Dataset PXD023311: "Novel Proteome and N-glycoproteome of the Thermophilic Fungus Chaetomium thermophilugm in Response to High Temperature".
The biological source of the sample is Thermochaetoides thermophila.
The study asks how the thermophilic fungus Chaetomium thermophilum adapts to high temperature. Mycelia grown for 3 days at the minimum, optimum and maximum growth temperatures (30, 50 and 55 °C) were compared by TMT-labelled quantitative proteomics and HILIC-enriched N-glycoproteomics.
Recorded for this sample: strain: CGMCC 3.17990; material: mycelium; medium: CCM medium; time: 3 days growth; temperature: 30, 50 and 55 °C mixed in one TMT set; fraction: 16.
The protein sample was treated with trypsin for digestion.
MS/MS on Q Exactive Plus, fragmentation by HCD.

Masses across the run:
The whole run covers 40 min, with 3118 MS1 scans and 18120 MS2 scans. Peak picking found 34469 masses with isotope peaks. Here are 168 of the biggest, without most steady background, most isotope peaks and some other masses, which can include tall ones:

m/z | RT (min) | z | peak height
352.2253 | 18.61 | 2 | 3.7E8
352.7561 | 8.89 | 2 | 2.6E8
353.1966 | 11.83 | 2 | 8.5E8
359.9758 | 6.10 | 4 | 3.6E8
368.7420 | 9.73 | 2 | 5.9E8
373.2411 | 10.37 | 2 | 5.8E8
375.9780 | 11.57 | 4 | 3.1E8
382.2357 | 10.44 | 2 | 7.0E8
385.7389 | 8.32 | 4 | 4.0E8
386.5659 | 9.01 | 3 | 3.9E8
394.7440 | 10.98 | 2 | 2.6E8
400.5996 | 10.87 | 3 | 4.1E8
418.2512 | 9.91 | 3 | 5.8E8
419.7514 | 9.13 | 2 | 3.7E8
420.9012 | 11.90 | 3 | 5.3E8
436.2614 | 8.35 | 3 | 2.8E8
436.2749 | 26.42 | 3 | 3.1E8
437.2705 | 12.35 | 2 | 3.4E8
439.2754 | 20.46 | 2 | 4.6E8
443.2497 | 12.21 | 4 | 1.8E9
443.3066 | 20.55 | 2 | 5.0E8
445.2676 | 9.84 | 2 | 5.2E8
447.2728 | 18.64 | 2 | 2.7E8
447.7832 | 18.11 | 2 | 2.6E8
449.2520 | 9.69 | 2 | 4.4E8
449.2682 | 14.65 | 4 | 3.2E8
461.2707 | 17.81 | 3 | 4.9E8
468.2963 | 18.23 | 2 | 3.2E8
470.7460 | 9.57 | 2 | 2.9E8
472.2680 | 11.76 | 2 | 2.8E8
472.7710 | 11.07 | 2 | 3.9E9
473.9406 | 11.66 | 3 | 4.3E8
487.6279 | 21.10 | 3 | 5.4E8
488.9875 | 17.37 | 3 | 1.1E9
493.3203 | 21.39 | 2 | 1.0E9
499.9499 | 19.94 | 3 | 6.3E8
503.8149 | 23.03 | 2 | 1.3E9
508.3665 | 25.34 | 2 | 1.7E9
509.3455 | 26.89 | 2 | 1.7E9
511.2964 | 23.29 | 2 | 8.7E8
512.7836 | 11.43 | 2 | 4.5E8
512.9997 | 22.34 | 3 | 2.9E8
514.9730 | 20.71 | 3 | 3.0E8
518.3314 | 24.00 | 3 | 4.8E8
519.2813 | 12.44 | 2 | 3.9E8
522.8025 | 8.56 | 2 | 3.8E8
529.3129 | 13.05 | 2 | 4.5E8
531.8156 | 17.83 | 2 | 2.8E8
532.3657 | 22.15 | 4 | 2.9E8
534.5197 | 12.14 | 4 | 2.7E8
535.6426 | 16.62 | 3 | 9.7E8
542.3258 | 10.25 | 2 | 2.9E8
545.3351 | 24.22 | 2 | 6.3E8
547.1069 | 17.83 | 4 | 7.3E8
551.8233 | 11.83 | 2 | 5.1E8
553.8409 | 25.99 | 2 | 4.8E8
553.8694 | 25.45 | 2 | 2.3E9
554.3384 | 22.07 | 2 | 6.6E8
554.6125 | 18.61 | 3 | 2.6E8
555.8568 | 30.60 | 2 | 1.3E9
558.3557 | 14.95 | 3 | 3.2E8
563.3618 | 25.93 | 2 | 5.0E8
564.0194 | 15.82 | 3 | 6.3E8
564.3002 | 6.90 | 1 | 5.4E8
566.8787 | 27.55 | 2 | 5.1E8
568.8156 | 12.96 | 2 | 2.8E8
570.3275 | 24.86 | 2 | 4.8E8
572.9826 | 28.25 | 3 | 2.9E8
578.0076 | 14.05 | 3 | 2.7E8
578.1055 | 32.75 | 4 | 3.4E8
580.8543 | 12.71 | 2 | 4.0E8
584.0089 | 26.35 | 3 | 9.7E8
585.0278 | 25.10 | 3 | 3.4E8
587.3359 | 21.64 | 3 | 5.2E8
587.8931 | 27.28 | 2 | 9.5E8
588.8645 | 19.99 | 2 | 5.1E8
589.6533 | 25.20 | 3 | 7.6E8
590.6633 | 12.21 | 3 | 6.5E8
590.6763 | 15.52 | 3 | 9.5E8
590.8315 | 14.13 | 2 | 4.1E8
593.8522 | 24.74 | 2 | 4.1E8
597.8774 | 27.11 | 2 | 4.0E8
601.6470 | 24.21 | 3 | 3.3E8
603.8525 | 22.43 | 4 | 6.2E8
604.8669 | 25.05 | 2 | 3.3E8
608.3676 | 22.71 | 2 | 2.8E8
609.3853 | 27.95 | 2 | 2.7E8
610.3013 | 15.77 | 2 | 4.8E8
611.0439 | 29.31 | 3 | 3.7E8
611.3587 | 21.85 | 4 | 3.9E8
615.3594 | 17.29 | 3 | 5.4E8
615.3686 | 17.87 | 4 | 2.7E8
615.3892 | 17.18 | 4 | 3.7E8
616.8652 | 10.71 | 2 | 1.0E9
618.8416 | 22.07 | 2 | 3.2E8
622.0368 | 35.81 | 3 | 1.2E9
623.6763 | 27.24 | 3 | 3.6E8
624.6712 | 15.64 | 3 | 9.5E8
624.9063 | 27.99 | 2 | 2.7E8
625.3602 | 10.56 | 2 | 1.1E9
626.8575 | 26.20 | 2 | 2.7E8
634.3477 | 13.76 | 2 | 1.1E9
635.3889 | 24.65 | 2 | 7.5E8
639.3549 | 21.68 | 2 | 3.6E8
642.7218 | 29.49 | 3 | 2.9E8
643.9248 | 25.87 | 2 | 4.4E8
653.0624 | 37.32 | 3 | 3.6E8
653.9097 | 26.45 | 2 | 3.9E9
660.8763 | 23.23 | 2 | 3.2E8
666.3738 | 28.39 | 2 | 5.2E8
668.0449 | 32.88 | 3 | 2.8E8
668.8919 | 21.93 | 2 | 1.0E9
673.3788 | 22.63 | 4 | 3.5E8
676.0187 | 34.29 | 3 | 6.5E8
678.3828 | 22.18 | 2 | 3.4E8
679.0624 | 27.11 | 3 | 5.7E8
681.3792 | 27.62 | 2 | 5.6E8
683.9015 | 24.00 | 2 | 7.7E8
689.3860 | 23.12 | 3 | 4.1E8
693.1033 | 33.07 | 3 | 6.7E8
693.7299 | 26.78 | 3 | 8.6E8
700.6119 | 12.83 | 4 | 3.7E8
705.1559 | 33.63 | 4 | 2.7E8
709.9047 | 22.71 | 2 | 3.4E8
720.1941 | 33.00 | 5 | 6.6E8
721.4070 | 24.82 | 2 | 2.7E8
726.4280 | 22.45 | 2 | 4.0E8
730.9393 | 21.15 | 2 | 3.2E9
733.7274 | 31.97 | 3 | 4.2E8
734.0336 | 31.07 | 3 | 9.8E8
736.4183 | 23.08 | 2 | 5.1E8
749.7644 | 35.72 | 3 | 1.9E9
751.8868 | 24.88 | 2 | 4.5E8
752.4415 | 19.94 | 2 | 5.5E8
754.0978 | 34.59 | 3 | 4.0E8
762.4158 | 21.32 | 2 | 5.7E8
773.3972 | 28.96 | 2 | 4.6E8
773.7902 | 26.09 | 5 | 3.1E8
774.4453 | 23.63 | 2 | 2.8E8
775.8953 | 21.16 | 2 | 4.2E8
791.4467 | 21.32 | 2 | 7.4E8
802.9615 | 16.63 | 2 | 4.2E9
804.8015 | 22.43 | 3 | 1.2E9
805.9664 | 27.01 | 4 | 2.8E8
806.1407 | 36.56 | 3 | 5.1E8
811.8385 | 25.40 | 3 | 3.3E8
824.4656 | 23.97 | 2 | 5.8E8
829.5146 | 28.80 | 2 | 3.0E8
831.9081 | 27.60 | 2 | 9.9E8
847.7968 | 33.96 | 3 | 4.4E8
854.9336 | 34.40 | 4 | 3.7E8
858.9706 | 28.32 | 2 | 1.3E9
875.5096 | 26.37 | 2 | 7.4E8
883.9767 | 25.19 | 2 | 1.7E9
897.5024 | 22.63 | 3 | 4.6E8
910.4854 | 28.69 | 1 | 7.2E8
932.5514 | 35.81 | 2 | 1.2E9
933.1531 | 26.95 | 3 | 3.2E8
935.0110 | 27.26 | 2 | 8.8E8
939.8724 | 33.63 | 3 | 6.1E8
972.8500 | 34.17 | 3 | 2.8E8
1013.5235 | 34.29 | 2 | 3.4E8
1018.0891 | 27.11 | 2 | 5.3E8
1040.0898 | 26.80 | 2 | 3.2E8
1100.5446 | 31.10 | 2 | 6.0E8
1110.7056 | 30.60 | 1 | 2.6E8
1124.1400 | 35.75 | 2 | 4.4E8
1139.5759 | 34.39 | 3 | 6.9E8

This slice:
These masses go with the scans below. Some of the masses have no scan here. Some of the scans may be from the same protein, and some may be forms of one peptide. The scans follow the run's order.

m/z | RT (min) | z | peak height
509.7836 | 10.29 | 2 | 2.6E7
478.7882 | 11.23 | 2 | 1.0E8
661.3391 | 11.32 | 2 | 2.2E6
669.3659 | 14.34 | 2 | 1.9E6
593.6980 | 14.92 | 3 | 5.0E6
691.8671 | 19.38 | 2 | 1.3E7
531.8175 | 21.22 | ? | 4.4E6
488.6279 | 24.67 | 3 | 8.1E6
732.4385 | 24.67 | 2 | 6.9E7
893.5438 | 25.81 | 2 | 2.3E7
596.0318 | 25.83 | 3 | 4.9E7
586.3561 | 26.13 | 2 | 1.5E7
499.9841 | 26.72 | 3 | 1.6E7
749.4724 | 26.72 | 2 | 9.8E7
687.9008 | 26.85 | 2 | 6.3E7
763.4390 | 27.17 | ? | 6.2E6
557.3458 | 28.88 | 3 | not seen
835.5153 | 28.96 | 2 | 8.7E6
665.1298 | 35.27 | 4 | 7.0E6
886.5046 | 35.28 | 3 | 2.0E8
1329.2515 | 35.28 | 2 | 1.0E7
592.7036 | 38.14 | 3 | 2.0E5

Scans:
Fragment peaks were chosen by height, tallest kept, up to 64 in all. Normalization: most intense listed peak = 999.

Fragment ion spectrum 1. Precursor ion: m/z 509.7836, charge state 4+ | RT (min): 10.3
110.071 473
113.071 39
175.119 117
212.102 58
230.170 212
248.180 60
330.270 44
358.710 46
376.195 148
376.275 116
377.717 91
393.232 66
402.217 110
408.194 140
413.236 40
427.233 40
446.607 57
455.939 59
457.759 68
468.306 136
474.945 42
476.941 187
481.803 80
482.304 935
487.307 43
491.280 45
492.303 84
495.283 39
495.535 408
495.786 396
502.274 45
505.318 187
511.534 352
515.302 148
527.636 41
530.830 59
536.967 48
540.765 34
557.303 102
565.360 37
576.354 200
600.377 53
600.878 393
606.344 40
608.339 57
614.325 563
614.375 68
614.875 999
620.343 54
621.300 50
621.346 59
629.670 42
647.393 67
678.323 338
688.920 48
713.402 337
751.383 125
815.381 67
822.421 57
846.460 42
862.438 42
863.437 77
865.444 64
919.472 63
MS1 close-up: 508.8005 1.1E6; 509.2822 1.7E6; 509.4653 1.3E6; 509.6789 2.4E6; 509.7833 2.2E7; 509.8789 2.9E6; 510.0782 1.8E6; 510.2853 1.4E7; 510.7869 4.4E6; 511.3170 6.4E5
Suggested sequence: unassigned

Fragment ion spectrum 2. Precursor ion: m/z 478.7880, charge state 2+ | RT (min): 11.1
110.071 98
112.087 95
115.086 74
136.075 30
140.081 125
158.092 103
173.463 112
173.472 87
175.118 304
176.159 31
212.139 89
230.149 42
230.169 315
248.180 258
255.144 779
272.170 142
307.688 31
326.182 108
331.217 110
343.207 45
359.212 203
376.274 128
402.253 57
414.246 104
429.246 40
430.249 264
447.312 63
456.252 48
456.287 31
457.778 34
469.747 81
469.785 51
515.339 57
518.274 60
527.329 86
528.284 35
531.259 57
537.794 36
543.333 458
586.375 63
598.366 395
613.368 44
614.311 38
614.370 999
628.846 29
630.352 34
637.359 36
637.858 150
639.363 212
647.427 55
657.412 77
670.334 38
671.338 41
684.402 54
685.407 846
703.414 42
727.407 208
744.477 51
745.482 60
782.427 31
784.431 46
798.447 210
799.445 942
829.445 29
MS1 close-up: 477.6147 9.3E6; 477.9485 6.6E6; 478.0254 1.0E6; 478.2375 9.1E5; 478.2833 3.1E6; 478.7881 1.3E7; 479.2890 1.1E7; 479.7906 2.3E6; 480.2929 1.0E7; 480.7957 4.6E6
Suggested sequence: [TMT6plex]-EALAAPR
Estimated probability: 0.99
Protein: homoisocitrate dehydrogenase (CTHT_0055150, G0SBX6, Chaetomium thermophilum)
Peak assignments:
immonium R-NH3 112.087
y1-NH3 158.092
y1 175.118
tag ion 230.169
y2-NH3 255.144
y2 272.170
y3-NH3 326.182
a1 331.217
y3 343.207
b1 359.212
a2 402.253
y4 414.246
b2 430.249
prec-H2O^2+ 469.785
a3 515.339
y5 527.329
b3 543.333
a4 586.375
y6 598.366
b4 614.370
a5 657.412
b5 685.407

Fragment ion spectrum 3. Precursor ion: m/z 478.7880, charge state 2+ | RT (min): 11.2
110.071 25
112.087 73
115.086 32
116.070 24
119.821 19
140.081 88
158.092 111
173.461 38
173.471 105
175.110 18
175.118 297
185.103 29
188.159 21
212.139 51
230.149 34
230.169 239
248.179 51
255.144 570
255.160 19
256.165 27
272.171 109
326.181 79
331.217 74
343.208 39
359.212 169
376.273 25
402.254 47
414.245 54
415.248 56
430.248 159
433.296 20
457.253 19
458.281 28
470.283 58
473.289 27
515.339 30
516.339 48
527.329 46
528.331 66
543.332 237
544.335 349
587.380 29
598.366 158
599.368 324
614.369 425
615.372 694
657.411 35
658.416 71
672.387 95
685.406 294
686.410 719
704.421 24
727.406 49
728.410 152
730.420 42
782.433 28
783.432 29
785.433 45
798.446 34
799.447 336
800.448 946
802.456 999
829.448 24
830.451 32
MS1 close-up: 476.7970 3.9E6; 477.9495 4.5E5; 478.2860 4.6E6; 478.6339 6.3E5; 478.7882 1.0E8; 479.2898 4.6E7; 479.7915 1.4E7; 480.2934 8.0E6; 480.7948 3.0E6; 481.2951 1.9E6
Same precursor as scan 2 and at about the same time. The peaks in common include scan 2's b4, b5, y1, y2, y3, y4, y5 and y6.
Suggested sequence: [TMT6plex]-EALAAPR
Estimated probability: 0.99
Protein: homoisocitrate dehydrogenase (CTHT_0055150, G0SBX6, Chaetomium thermophilum)
Peak assignments:
immonium R-NH3 112.087
y1-NH3 158.092
y1 175.118
tag ion 230.169
y2-NH3 255.144
int. ALA 256.165
y2 272.171
y3-NH3 326.181
a1 331.217
y3 343.208
b1 359.212
a2 402.254
y4 414.245
b2 430.248
a3 515.339
y5 527.329
b3 543.332
y6 598.366
b4 614.369
a5 657.411
b5 685.406

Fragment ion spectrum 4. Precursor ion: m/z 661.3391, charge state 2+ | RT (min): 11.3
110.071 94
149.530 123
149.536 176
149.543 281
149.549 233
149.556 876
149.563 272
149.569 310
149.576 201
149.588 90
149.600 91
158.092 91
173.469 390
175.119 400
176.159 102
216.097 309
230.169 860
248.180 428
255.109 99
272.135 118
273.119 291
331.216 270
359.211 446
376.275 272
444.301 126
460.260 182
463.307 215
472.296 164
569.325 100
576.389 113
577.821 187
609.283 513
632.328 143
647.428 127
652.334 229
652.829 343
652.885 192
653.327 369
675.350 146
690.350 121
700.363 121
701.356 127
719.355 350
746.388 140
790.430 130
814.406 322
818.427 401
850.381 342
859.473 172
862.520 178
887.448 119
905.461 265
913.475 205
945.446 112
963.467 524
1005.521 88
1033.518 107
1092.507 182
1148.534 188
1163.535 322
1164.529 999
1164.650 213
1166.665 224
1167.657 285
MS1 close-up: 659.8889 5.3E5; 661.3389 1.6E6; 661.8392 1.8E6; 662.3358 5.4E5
Suggested sequence: [TMT6plex]-ELC[Carbamidomethyl]SVSQNR
Estimated probability: 0.99
Protein: Nucleoporin NUP192 (NUP192, G0S4T0, Chaetomium thermophilum)
Peak assignments:
y1-NH3 158.092
y1 175.119
tag ion 230.169
y2-NH3 272.135
a1 331.216
b1 359.211
a2 444.301
b2 472.296
b3 632.328
prec-H2O^2+ 652.334
prec-NH3^2+ 652.829
prec-NH3^2+ 13C 653.327
y6 690.350
b4-H2O 701.356
b4 719.355
a5 790.430
b5 818.427
y7 850.381
b6-H2O 887.448
b6 905.461
y8-H2O 945.446
y8 963.467
a7 1005.521
b7 1033.518

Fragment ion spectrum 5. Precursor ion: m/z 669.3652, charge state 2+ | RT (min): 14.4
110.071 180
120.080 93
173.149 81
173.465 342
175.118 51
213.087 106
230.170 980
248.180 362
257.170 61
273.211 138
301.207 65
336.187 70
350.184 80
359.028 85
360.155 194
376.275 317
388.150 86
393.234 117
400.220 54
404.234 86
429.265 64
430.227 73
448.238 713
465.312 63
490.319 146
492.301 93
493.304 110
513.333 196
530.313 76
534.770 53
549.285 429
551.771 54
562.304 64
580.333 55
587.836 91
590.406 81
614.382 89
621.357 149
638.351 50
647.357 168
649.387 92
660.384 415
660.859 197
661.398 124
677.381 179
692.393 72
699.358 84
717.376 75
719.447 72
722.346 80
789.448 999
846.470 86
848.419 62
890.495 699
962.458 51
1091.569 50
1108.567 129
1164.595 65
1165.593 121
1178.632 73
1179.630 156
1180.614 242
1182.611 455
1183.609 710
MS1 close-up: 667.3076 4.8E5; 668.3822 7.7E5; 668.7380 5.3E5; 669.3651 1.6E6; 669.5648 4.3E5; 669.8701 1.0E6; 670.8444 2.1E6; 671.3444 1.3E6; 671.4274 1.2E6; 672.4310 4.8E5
Suggested sequence: [TMT6plex]-W[Dioxidation]TPAMNK[TMT6plex]
Estimated probability: 0.90
Protein: Isopenicillin N synthase-like Fe(2+) 2OG dioxygenase domain-containing protein (CTHT_0021570, G0S3K4, Chaetomium thermophilum)
Peak assignments:
tag ion 230.170
y1 376.275
b1 448.238
y2 490.319
b2 549.285
y3 621.357
prec-NH3^2+ 660.859
y4 692.393
b4-H2O 699.358
b4 717.376
y5 789.448
b5 848.419
y6 890.495
b6 962.458

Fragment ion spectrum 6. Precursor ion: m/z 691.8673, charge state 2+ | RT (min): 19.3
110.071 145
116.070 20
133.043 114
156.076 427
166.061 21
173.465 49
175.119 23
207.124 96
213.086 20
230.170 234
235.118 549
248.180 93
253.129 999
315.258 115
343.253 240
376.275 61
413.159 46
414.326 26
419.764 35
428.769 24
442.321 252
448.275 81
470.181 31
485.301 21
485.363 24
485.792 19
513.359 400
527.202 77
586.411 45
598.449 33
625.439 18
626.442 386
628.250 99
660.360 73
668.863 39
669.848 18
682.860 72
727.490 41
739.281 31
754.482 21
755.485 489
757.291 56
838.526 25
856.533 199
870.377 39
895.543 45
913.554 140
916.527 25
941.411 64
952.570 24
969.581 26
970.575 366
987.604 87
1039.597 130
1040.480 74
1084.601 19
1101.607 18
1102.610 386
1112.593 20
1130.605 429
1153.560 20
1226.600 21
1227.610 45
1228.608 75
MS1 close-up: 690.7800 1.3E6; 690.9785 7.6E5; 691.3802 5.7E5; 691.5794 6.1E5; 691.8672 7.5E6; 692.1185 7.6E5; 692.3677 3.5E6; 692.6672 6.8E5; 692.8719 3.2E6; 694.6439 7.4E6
Suggested sequence: [TMT6plex]-IVAIETGGC[Carbamidomethyl]PH
Estimated probability: 0.99
Protein: Urease accessory protein ureG-like protein (CTHT_0002190, G0RZ97, Chaetomium thermophilum)
Peak assignments:
immonium H 110.071
immonium C(cam) 133.043
y1 156.076
tag ion 230.170
y2-H2O 235.118
y2 253.129
a1 315.258
b1 343.253
y3 413.159
a2 414.326
b2 442.321
y4 470.181
a3 485.363
b3 513.359
y5 527.202
a4 598.449
b4 626.442
y6 628.250
prec-H2O^2+ 682.860
a5 727.490
y7-H2O 739.281
b5 755.485
y7 757.291
b6-H2O 838.526
b6 856.533
y8 870.377
b7-H2O 895.543
b7 913.554
y9 941.411
b8-H2O 952.570
b8 970.575
y10 1040.480
a9 1102.610
b9-H2O 1112.593
b9 1130.605

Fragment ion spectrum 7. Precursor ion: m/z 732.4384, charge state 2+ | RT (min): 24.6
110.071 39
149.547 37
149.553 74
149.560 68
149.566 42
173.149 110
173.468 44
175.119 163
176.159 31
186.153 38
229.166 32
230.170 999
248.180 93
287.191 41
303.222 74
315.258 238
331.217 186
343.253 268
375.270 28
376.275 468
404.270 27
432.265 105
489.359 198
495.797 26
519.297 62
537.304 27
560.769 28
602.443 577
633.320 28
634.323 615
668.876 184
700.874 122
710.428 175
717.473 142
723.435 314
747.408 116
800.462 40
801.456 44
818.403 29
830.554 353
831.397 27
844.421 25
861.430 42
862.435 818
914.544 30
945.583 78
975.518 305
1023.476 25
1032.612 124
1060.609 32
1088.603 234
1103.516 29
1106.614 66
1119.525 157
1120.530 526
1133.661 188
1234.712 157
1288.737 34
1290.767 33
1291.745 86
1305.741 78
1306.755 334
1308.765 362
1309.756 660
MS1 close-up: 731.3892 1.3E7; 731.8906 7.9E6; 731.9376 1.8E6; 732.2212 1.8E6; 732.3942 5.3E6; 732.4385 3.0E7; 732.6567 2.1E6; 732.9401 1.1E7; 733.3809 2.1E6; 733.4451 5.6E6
Suggested sequence: [TMT6plex]-TTSDLDLLK[TMT6plex]
Estimated probability: 0.99
Protein: C2H2-type domain-containing protein (CTHT_0063690, G0SEG7, Chaetomium thermophilum)
Peak assignments:
tag ion 230.170
a1 303.222
b1 331.217
y1 376.275
a2 404.270
b2 432.265
y2 489.359
b3 519.297
y3 602.443
b4 634.323
y4 717.473
prec-H2O^2+ 723.435
b5 747.408
y5 830.554
b6-H2O 844.421
b6 862.435
y6 945.583
b7 975.518
y7 1032.612
a8 1060.609
b8 1088.603
y8 1133.661

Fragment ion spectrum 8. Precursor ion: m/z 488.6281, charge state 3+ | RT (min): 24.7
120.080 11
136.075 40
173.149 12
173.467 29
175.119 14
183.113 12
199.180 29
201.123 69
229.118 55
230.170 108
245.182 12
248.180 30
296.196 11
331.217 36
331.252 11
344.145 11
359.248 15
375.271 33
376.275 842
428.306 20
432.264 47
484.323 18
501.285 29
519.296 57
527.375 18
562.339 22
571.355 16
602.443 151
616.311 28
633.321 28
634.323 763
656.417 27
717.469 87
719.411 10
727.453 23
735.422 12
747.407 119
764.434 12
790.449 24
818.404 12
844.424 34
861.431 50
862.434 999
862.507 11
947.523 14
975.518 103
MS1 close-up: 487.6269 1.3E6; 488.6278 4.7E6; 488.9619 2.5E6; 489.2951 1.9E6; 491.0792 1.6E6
The same neutral mass as scan 7, at another charge and at about the same time. Shared peaks include that scan's b3, b4, b5, b6, b7, y1, y3 and y4.
Suggested sequence: [TMT6plex]-TTSDLDLLK[TMT6plex]
Estimated probability: 0.99
Protein: C2H2-type domain-containing protein (CTHT_0063690, G0SEG7, Chaetomium thermophilum)
Peak assignments:
int. DL-CO 201.123
int. DL 229.118
tag ion 230.170
y2^2+ 245.182
b1 331.217
int. DLD 344.145
y1-NH3 359.248
y1 376.275
b2 432.264
b3-H2O 501.285
b3 519.296
y3 602.443
b4-H2O 616.311
b4 634.323
y4 717.469
a5 719.411
b5 747.407
b6-H2O 844.424
b6 862.434
a7 947.523
b7 975.518

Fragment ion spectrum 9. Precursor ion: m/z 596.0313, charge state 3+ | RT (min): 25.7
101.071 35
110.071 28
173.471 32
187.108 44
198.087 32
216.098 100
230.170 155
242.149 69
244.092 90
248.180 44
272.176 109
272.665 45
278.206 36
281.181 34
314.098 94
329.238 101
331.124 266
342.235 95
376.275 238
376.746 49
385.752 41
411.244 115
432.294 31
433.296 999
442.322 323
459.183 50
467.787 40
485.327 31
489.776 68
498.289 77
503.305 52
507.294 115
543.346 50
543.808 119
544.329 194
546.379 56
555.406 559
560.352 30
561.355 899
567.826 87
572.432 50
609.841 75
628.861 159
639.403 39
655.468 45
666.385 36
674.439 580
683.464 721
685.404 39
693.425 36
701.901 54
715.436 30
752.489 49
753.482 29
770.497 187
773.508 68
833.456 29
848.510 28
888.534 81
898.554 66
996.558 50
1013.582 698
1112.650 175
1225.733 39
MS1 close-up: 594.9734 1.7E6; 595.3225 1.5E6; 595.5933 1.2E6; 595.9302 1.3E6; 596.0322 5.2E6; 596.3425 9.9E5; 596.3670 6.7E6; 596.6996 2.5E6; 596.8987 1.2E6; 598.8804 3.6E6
Suggested sequence: [TMT6plex]-VLLQSQDVLQGK[TMT6plex]
Estimated probability: 0.99
Protein: Peptide hydrolase (CTHT_0036100, G0S799, Chaetomium thermophilum)
Peak assignments:
immonium Q 101.071
int. QS-H2O 198.087
int. QS 216.098
tag ion 230.170
int. LQ 242.149
int. QD 244.092
y3-NH3^2+ 272.665
y3^2+ 281.181
b1 329.238
int. SQD 331.124
y1 376.275
y2 433.296
b2 442.322
int. QSQD 459.183
y3-H2O 543.346
y8-NH3^2+ 543.808
y3-NH3 544.329
b3 555.406
y3 561.355
a4 655.468
y4 674.439
b4 683.464
b5-H2O 752.489
b5 770.497
y5 773.508
y6 888.534
b6 898.554
b7-NH3 996.558
b7 1013.582
b8 1112.650
b9 1225.733

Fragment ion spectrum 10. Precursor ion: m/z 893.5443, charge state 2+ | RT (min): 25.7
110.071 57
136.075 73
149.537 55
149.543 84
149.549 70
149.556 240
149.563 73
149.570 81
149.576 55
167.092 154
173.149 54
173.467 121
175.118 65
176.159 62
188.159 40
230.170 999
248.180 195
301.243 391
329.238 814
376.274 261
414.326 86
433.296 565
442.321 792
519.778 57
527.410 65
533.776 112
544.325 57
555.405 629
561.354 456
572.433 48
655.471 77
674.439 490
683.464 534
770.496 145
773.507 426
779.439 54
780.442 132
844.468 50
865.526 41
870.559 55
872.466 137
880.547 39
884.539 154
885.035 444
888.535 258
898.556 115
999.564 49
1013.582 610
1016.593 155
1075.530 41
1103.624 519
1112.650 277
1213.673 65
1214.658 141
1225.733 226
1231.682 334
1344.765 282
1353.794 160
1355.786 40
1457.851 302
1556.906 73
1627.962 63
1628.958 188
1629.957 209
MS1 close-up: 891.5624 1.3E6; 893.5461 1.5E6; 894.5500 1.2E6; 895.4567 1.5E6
Same neutral mass as scan 9, at another charge and at about the same time. Shared peaks include that scan's b8, b9, y1, y2, y3, y4, y5 and y6.
Suggested sequence: [TMT6plex]-VLLQSQDVLQGK[TMT6plex]
Estimated probability: 0.99
Protein: Peptide hydrolase (CTHT_0036100, G0S799, Chaetomium thermophilum)
Peak assignments:
tag ion 230.170
a1 301.243
b1 329.238
y1 376.274
a2 414.326
y2 433.296
b2 442.321
a3 527.410
y3-NH3 544.325
b3 555.405
y3 561.354
a4 655.471
y4 674.439
b4 683.464
b5 770.496
y5 773.507
a6 870.559
b6-H2O 880.547
prec-H2O^2+ 884.539
prec-NH3^2+ 885.035
y6 888.535
b6 898.556
y7-NH3 999.564
b7 1013.582
y7 1016.593
y8 1103.624
b8 1112.650
y9-H2O 1213.673
y9-NH3 1214.658
b9 1225.733
y9 1231.682
y10 1344.765
b10 1353.794
y11 1457.851

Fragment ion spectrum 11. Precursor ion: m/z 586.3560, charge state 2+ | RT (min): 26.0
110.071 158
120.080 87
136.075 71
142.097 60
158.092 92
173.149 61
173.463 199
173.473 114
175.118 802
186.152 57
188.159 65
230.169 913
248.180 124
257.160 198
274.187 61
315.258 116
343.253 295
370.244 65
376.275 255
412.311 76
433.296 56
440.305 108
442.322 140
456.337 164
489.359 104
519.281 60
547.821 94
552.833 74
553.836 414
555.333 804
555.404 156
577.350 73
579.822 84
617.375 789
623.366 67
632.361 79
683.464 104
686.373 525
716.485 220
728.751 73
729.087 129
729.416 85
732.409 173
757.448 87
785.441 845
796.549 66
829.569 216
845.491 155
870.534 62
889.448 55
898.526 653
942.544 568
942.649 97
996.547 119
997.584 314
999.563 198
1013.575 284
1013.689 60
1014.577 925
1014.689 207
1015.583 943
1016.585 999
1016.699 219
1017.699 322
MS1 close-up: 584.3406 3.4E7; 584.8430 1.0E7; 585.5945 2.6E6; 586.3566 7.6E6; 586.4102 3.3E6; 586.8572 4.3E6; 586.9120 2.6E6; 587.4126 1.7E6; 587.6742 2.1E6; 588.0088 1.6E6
Suggested sequence: [TMT6plex]-PIDMVIVR
Estimated probability: 0.99
Protein: homoisocitrate dehydrogenase (CTHT_0055150, G0SBX6, Chaetomium thermophilum)
Peak assignments:
y1-NH3 158.092
y1 175.118
tag ion 230.169
y2-NH3 257.160
y2 274.187
y3-NH3 370.244
a2 412.311
b2 440.305
b3 555.333
prec-H2O^2+ 577.350
y5 617.375
b4 686.373
y6 732.409
a5 757.448
b5 785.441
y7 845.491
a6 870.534
b6 898.526
b7 997.584

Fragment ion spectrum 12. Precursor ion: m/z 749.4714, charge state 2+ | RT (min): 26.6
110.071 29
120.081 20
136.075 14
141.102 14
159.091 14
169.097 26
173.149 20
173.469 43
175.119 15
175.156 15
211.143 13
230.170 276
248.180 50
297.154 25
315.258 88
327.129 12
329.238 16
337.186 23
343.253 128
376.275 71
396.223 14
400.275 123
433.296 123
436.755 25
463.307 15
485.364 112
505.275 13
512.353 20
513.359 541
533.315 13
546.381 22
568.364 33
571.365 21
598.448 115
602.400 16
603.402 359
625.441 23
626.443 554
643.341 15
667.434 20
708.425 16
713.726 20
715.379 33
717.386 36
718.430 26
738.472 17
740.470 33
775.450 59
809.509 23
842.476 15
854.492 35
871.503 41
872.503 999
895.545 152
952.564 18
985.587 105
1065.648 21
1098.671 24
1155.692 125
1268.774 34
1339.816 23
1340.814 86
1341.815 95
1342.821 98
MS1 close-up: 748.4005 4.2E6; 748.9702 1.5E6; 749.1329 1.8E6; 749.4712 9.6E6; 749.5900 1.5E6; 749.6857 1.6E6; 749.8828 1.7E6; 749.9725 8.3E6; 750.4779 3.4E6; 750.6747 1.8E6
Suggested sequence: [TMT6plex]-IGLIPGDGIGK[TMT6plex]
Estimated probability: 0.99
Protein: homoisocitrate dehydrogenase (CTHT_0055150, G0SBX6, Chaetomium thermophilum)
Peak assignments:
int. IP 211.143
tag ion 230.170
a1 315.258
int. PGDG 327.129
b1 343.253
y1 376.275
b2 400.275
y2 433.296
y7^2+ 436.755
a3 485.364
b3 513.359
y3 546.381
a4 598.448
y4 603.402
b4 626.443
y5 718.430
prec-H2O^2+ 740.470
y6 775.450
y7-H2O 854.492
y7 872.503
b7 895.545
b8 952.564
y8 985.587
b9 1065.648
y9 1098.671
y10 1155.692

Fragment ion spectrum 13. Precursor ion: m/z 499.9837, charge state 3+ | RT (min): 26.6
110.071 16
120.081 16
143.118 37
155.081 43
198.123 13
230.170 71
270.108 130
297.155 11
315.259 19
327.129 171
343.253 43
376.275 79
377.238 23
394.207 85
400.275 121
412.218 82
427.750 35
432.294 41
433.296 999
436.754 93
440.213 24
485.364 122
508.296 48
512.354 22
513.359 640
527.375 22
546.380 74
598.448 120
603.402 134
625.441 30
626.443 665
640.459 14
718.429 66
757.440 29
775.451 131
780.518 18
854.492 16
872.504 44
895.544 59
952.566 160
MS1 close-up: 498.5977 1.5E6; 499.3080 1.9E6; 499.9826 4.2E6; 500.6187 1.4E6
Same neutral mass as scan 12, in a different charge state and at about the same time. Recurring here: scan 12's y1, y2, y3, y4, y5, y6, y7 and y7^2+.
Suggested sequence: [TMT6plex]-IGLIPGDGIGK[TMT6plex]
Estimated probability: 0.99
Protein: homoisocitrate dehydrogenase (CTHT_0055150, G0SBX6, Chaetomium thermophilum)
Peak assignments:
int. PG 155.081
tag ion 230.170
int. PGD 270.108
a1 315.259
int. PGDG 327.129
b1 343.253
y1 376.275
b2 400.275
y7-H2O^2+ 427.750
y2 433.296
y7^2+ 436.754
int. PGDGI 440.213
a3 485.364
b3 513.359
y3 546.380
a4 598.448
y4 603.402
b4 626.443
y5 718.429
y6-H2O 757.440
y6 775.451
b6 780.518
y7-H2O 854.492
y7 872.504
b7 895.544
b8 952.566

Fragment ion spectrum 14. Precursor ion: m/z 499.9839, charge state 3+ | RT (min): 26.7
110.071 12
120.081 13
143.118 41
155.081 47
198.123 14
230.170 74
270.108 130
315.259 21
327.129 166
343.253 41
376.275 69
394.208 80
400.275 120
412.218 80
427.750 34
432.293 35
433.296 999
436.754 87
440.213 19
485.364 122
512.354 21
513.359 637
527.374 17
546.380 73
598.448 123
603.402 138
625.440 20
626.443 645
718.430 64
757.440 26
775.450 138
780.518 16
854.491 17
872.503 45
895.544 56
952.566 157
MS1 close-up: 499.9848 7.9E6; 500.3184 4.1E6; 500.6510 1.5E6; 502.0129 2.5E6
Same precursor as scan 13 and at about the same time. Recurring here: scan 13's y1, y2, y3, y4, y5, y6, y7 and y7^2+.
Suggested sequence: [TMT6plex]-IGLIPGDGIGK[TMT6plex]
Estimated probability: 0.99
Protein: homoisocitrate dehydrogenase (CTHT_0055150, G0SBX6, Chaetomium thermophilum)
Peak assignments:
int. PG 155.081
tag ion 230.170
int. PGD 270.108
a1 315.259
int. PGDG 327.129
b1 343.253
y1 376.275
b2 400.275
y7-H2O^2+ 427.750
y2 433.296
y7^2+ 436.754
int. PGDGI 440.213
a3 485.364
b3 513.359
y3 546.380
a4 598.448
y4 603.402
b4 626.443
y5 718.430
y6-H2O 757.440
y6 775.450
b6 780.518
y7-H2O 854.491
y7 872.503
b7 895.544
b8 952.566

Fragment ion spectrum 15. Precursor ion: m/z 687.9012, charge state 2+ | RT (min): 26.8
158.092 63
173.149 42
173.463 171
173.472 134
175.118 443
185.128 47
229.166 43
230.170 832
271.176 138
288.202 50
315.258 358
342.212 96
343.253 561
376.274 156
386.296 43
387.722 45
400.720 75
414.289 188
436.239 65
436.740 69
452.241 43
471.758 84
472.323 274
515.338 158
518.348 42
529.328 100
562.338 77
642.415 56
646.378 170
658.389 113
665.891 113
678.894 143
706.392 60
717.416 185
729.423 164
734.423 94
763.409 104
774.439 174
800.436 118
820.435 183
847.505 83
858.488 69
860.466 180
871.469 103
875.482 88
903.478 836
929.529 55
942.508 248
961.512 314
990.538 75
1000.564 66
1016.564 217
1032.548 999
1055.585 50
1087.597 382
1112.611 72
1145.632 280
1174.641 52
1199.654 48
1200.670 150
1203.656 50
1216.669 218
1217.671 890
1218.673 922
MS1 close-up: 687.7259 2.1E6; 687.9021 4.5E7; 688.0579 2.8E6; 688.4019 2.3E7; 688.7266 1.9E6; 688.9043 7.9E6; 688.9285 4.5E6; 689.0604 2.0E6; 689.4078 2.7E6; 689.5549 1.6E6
Suggested sequence: [TMT6plex]-IATMAGEIALR
Estimated probability: 0.99
Protein: homoisocitrate dehydrogenase (CTHT_0055150, G0SBX6, Chaetomium thermophilum)
Peak assignments:
y1-NH3 158.092
y1 175.118
int. IA 185.128
tag ion 230.170
y2-NH3 271.176
y2 288.202
a1 315.258
y3-NH3 342.212
b1 343.253
a2 386.296
b2 414.289
y4 472.323
b3 515.338
b4 646.378
y6 658.389
prec-H2O^2+ 678.894
b5 717.416
y7 729.423
b6 774.439
y8 860.466
a7 875.482
b7 903.478
y9 961.512
b8 1016.564
y10 1032.548
b9 1087.597
Likely also present: [TMT6plex]-LWLSEAAK[TMT6plex], charge 2, m/z 688.42; its peaks: y1 376.274, y3 518.348, b3 642.415, y5 734.423, y6 847.505, b5 858.488, b6 929.529, b7 1000.564

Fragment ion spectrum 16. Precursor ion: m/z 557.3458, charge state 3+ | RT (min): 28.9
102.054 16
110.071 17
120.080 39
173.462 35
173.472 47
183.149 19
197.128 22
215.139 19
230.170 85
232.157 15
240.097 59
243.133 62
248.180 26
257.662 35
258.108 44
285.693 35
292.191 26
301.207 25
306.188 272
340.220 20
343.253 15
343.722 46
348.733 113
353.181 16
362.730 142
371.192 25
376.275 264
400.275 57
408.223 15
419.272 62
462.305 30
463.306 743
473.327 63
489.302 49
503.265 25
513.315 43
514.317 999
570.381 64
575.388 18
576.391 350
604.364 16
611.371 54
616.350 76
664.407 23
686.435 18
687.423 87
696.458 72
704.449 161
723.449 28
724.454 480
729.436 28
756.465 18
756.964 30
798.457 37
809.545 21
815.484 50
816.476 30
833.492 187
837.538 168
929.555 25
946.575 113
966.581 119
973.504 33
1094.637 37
Suggested sequence: [TMT6plex]-AVNPLLEQLSK[TMT6plex]
Estimated probability: 0.99
Protein: Peptide hydrolase (CTHT_0036100, G0S799, Chaetomium thermophilum)
Peak assignments:
immonium E 102.054
int. LE-CO 215.139
tag ion 230.170
y2^2+ 232.157
int. EQ-H2O 240.097
int. LE 243.133
int. EQ 258.108
b1 301.207
y4-H2O^2+ 343.722
int. LEQ-H2O 353.181
int. LEQ 371.192
y1 376.275
b2 400.275
y2 463.306
b3 514.317
y3 576.391
b4 611.371
y4-H2O 686.435
y4-NH3 687.423
a5 696.458
y4 704.449
b5 724.454
a6 809.545
y5-H2O 815.484
y5 833.492
b6 837.538
y6-NH3 929.555
y6 946.575
b7 966.581
b8 1094.637

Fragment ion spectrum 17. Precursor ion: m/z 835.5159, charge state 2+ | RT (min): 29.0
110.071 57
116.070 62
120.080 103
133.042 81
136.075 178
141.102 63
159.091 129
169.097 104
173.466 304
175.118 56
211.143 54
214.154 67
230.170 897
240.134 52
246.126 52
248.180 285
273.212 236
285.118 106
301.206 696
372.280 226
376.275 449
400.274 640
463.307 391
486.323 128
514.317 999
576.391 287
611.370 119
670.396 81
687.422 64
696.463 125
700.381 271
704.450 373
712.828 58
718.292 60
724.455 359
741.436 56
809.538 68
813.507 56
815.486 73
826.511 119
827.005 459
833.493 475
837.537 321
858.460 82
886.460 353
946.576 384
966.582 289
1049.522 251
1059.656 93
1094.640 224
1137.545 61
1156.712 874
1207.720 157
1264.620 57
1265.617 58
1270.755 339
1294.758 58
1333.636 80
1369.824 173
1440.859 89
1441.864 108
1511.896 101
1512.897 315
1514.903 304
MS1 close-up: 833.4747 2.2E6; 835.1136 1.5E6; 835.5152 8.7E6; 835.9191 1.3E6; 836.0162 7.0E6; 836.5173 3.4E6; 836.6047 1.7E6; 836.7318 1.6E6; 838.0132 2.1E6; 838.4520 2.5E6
The same neutral mass as scan 16, at another charge and at about the same time. Shared peaks include scan 16's b7, b8, y1, y2, y3, y4, y5 and y6.
Suggested sequence: [TMT6plex]-AVNPLLEQLSK[TMT6plex]
Estimated probability: 0.99
Protein: Peptide hydrolase (CTHT_0036100, G0S799, Chaetomium thermophilum)
Peak assignments:
int. PL 211.143
tag ion 230.170
a1 273.212
b1 301.206
a2 372.280
y1 376.275
b2 400.274
y2 463.307
a3 486.323
b3 514.317
y3 576.391
b4 611.370
y4-NH3 687.422
a5 696.463
y4 704.450
b5 724.455
a6 809.538
y5-H2O 815.486
prec-H2O^2+ 826.511
prec-NH3^2+ 827.005
y5 833.493
b6 837.537
y6 946.576
b7 966.582
y7 1059.656
b8 1094.640
y8 1156.712
b9 1207.720
y9 1270.755
b10 1294.758
y10 1369.824

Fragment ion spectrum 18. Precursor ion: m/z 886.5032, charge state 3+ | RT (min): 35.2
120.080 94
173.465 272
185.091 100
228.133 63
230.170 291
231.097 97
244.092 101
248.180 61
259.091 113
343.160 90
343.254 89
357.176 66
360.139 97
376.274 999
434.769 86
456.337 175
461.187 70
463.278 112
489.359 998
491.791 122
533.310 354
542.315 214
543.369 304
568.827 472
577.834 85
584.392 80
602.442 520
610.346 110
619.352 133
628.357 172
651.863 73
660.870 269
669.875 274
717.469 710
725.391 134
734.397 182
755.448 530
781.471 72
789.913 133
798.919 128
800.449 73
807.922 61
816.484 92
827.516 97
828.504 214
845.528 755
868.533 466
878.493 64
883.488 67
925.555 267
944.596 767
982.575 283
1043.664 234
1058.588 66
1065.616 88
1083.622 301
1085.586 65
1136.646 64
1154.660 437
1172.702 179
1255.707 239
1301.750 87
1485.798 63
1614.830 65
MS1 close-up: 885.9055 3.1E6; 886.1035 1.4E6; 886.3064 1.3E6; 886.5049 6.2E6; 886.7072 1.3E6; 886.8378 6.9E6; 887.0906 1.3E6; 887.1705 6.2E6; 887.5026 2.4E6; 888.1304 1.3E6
Suggested sequence: [TMT6plex]-LLSPDLGGTATTEEVVQDILK[TMT6plex]
Estimated probability: 0.99
Protein: homoisocitrate dehydrogenase (CTHT_0055150, G0SBX6, Chaetomium thermophilum)
Peak assignments:
int. SP 185.091
int. VQ 228.133
tag ion 230.170
int. TE 231.097
int. QD 244.092
int. EE 259.091
int. VQD 343.160
b1 343.254
int. QDI 357.176
int. TEE 360.139
y1 376.274
b2 456.337
int. TTEE 461.187
y2 489.359
b3 543.369
y3 602.442
y4 717.469
b5 755.448
y5-H2O 827.516
y5-NH3 828.504
y5 845.528
b6 868.533
b7 925.555
y6 944.596
b8 982.575
y7 1043.664
b9-H2O 1065.616
b9 1083.622
b10-H2O 1136.646
b10 1154.660
y8 1172.702
b11 1255.707
y9 1301.750
b13 1485.798
b14 1614.830

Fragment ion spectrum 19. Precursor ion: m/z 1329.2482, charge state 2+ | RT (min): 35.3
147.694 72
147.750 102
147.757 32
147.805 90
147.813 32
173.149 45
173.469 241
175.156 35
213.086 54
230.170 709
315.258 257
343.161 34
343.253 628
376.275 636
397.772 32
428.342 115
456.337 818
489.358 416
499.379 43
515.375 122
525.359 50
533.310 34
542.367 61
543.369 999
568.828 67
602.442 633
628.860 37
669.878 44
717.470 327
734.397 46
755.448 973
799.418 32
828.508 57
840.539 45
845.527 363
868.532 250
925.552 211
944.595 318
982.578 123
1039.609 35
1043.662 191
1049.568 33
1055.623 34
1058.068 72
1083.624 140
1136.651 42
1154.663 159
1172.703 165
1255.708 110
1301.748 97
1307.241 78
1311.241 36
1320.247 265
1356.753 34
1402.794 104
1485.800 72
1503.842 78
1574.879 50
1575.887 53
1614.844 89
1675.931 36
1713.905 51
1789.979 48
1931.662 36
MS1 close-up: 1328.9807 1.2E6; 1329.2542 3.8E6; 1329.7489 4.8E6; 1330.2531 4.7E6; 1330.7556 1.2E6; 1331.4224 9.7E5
The same neutral mass as scan 18, in a different charge state and at about the same time. Shared peaks include scan 18's y2, y3, y4, y5, y6, y7, y8 and y9.
Suggested sequence: [TMT6plex]-LLSPDLGGTATTEEVVQDILK[TMT6plex]
Estimated probability: 0.99
Protein: homoisocitrate dehydrogenase (CTHT_0055150, G0SBX6, Chaetomium thermophilum)
Peak assignments:
int. PD 213.086
tag ion 230.170
a1 315.258
int. VQD 343.161
b1 343.253
y1 376.275
a2 428.342
b2 456.337
y2 489.358
a3 515.375
b3-H2O 525.359
b3 543.369
y3 602.442
y4 717.470
b5 755.448
y5-NH3 828.508
a6 840.539
y5 845.527
b6 868.532
b7 925.552
y6 944.595
b8 982.578
y7 1043.662
a9 1055.623
y18^2+ 1058.068
b9 1083.624
b10-H2O 1136.651
b10 1154.663
y8 1172.703
b11 1255.708
y9 1301.748
prec-H2O^2+ 1320.247
b12 1356.753
y10 1402.794
b13 1485.800
y11 1503.842
y12 1574.879
y12 13C 1575.887
b14 1614.844
y13 1675.931
b15 1713.905
y15 1789.979

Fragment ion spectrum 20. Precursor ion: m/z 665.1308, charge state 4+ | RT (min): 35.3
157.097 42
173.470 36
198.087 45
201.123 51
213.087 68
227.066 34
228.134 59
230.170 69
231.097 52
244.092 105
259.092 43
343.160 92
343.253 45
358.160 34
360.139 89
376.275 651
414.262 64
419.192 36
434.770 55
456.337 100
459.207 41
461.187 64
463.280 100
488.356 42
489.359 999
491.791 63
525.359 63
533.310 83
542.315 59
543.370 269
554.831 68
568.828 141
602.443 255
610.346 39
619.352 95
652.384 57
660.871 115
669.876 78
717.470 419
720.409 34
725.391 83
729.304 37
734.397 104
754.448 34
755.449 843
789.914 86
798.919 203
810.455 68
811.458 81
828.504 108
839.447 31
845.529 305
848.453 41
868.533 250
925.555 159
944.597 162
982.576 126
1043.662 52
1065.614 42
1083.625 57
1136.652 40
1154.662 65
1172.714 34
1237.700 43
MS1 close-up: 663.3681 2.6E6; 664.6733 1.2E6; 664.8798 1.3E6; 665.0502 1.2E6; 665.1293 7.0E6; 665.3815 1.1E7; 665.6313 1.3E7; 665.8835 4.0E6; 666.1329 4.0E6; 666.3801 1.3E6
The same neutral mass as scan 18, at another charge and at about the same time. Shared peaks include scan 18's y1, y2, y3, y4, y5, y6, y7 and y8.
Suggested sequence: [TMT6plex]-LLSPDLGGTATTEEVVQDILK[TMT6plex]
Estimated probability: 0.99
Protein: homoisocitrate dehydrogenase (CTHT_0055150, G0SBX6, Chaetomium thermophilum)
Peak assignments:
int. LS 201.123
int. PD 213.087
int. VQ 228.134
tag ion 230.170
int. TE 231.097
int. QD 244.092
int. EE 259.092
int. VQD 343.160
b1 343.253
int. EEV 358.160
int. TEE 360.139
y1 376.275
y5-H2O^2+ 414.262
b2 456.337
int. TEEV 459.207
int. TTEE 461.187
y2 489.359
b3-H2O 525.359
b3 543.370
y3 602.443
prec-NH3^4+ 660.871
y4 717.470
b5 755.449
y5-NH3 828.504
y5 845.529
b6 868.533
b7 925.555
y6 944.597
b8 982.576
y7 1043.662
b9-H2O 1065.614
b9 1083.625
b10-H2O 1136.652
b10 1154.662
y8 1172.714
b11-H2O 1237.700

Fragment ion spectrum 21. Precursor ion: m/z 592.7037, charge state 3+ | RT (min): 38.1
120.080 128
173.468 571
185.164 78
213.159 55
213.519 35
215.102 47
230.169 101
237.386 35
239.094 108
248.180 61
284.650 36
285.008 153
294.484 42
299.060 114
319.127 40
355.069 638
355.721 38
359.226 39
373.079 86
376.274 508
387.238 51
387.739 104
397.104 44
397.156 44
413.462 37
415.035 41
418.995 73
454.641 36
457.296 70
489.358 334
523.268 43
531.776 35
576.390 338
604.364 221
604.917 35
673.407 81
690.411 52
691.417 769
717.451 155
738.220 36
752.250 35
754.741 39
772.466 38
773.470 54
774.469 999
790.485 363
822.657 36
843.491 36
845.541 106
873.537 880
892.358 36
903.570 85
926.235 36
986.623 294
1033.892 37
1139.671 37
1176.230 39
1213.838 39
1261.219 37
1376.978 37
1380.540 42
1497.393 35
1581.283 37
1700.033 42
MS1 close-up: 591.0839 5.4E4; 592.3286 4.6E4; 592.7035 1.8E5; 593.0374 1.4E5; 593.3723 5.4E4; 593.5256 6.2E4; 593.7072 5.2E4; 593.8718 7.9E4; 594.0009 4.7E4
Suggested sequence: [TMT6plex]-LNFIGVLVDSLK[TMT6plex]
Estimated probability: 0.99
Protein: Nucleoporin NUP192 (NUP192, G0S4T0, Chaetomium thermophilum)
Peak assignments:
immonium F 120.080
int. VL-CO 185.164
int. VL 213.159
int. VD 215.102
tag ion 230.169
y1 376.274
b2 457.296
y2 489.358
y3 576.390
b3 604.364
y4-H2O 673.407
y4 691.417
b4 717.451
b5 774.469
y5 790.485
a6 845.541
b6 873.537
y6 903.570
b7 986.623

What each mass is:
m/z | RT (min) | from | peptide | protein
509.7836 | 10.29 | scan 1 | unknown | -
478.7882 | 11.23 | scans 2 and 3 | [TMT6plex]-EALAAPR | homoisocitrate dehydrogenase (G0SBX6)
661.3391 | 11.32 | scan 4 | [TMT6plex]-ELC[Carbamidomethyl]SVSQNR | NUP192
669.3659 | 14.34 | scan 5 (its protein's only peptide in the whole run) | [TMT6plex]-W[Dioxidation]TPAMNK[TMT6plex] | Isopenicillin N synthase-like Fe(2+) 2OG dioxygenase domain-containing protein (G0S3K4) (rests on one peptide)
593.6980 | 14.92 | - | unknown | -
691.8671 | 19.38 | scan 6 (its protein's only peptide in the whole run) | [TMT6plex]-IVAIETGGC[Carbamidomethyl]PH | Urease accessory protein ureG-like protein (G0RZ97) (rests on one peptide)
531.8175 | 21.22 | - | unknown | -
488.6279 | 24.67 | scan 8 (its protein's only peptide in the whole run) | [TMT6plex]-TTSDLDLLK[TMT6plex] | C2H2-type domain-containing protein (G0SEG7) (rests on one peptide)
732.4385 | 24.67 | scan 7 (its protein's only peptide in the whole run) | [TMT6plex]-TTSDLDLLK[TMT6plex] | C2H2-type domain-containing protein (G0SEG7) (rests on one peptide)
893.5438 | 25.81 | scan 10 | [TMT6plex]-VLLQSQDVLQGK[TMT6plex] | Peptide hydrolase (G0S799)
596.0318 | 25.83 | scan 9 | [TMT6plex]-VLLQSQDVLQGK[TMT6plex] | Peptide hydrolase (G0S799)
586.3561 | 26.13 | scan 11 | [TMT6plex]-PIDMVIVR | homoisocitrate dehydrogenase (G0SBX6)
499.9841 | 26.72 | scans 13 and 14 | [TMT6plex]-IGLIPGDGIGK[TMT6plex] | homoisocitrate dehydrogenase (G0SBX6)
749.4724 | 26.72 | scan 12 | [TMT6plex]-IGLIPGDGIGK[TMT6plex] | homoisocitrate dehydrogenase (G0SBX6)
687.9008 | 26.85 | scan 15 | [TMT6plex]-IATMAGEIALR | homoisocitrate dehydrogenase (G0SBX6)
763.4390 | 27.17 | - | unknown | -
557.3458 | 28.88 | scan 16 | [TMT6plex]-AVNPLLEQLSK[TMT6plex] | Peptide hydrolase (G0S799)
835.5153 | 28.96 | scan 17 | [TMT6plex]-AVNPLLEQLSK[TMT6plex] | Peptide hydrolase (G0S799)
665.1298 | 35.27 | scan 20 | [TMT6plex]-LLSPDLGGTATTEEVVQDILK[TMT6plex] | homoisocitrate dehydrogenase (G0SBX6)
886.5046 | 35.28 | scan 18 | [TMT6plex]-LLSPDLGGTATTEEVVQDILK[TMT6plex] | homoisocitrate dehydrogenase (G0SBX6)
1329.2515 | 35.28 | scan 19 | [TMT6plex]-LLSPDLGGTATTEEVVQDILK[TMT6plex] | homoisocitrate dehydrogenase (G0SBX6)
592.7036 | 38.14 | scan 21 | [TMT6plex]-LNFIGVLVDSLK[TMT6plex] | NUP192

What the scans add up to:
- Scans 2, 3, 11, 12, 13, 14, 15, 18, 19 and 20: 5 peptides of homoisocitrate dehydrogenase (CTHT_0055150, G0SBX6, Chaetomium thermophilum). These scans cover residues 9-19, 118-125, 161-171, 211-217 and 337-357 of its 359 residues.
- Scans 4 and 21: 2 peptides of Nucleoporin NUP192 (NUP192, G0S4T0, Chaetomium thermophilum). These scans cover residues 1176-1184 and 1529-1540 of its 1756 residues.
- Scans 9, 10, 16 and 17: 2 peptides of Peptide hydrolase (CTHT_0036100, G0S799, Chaetomium thermophilum). These scans cover residues 104-114 and 225-236 of its 407 residues.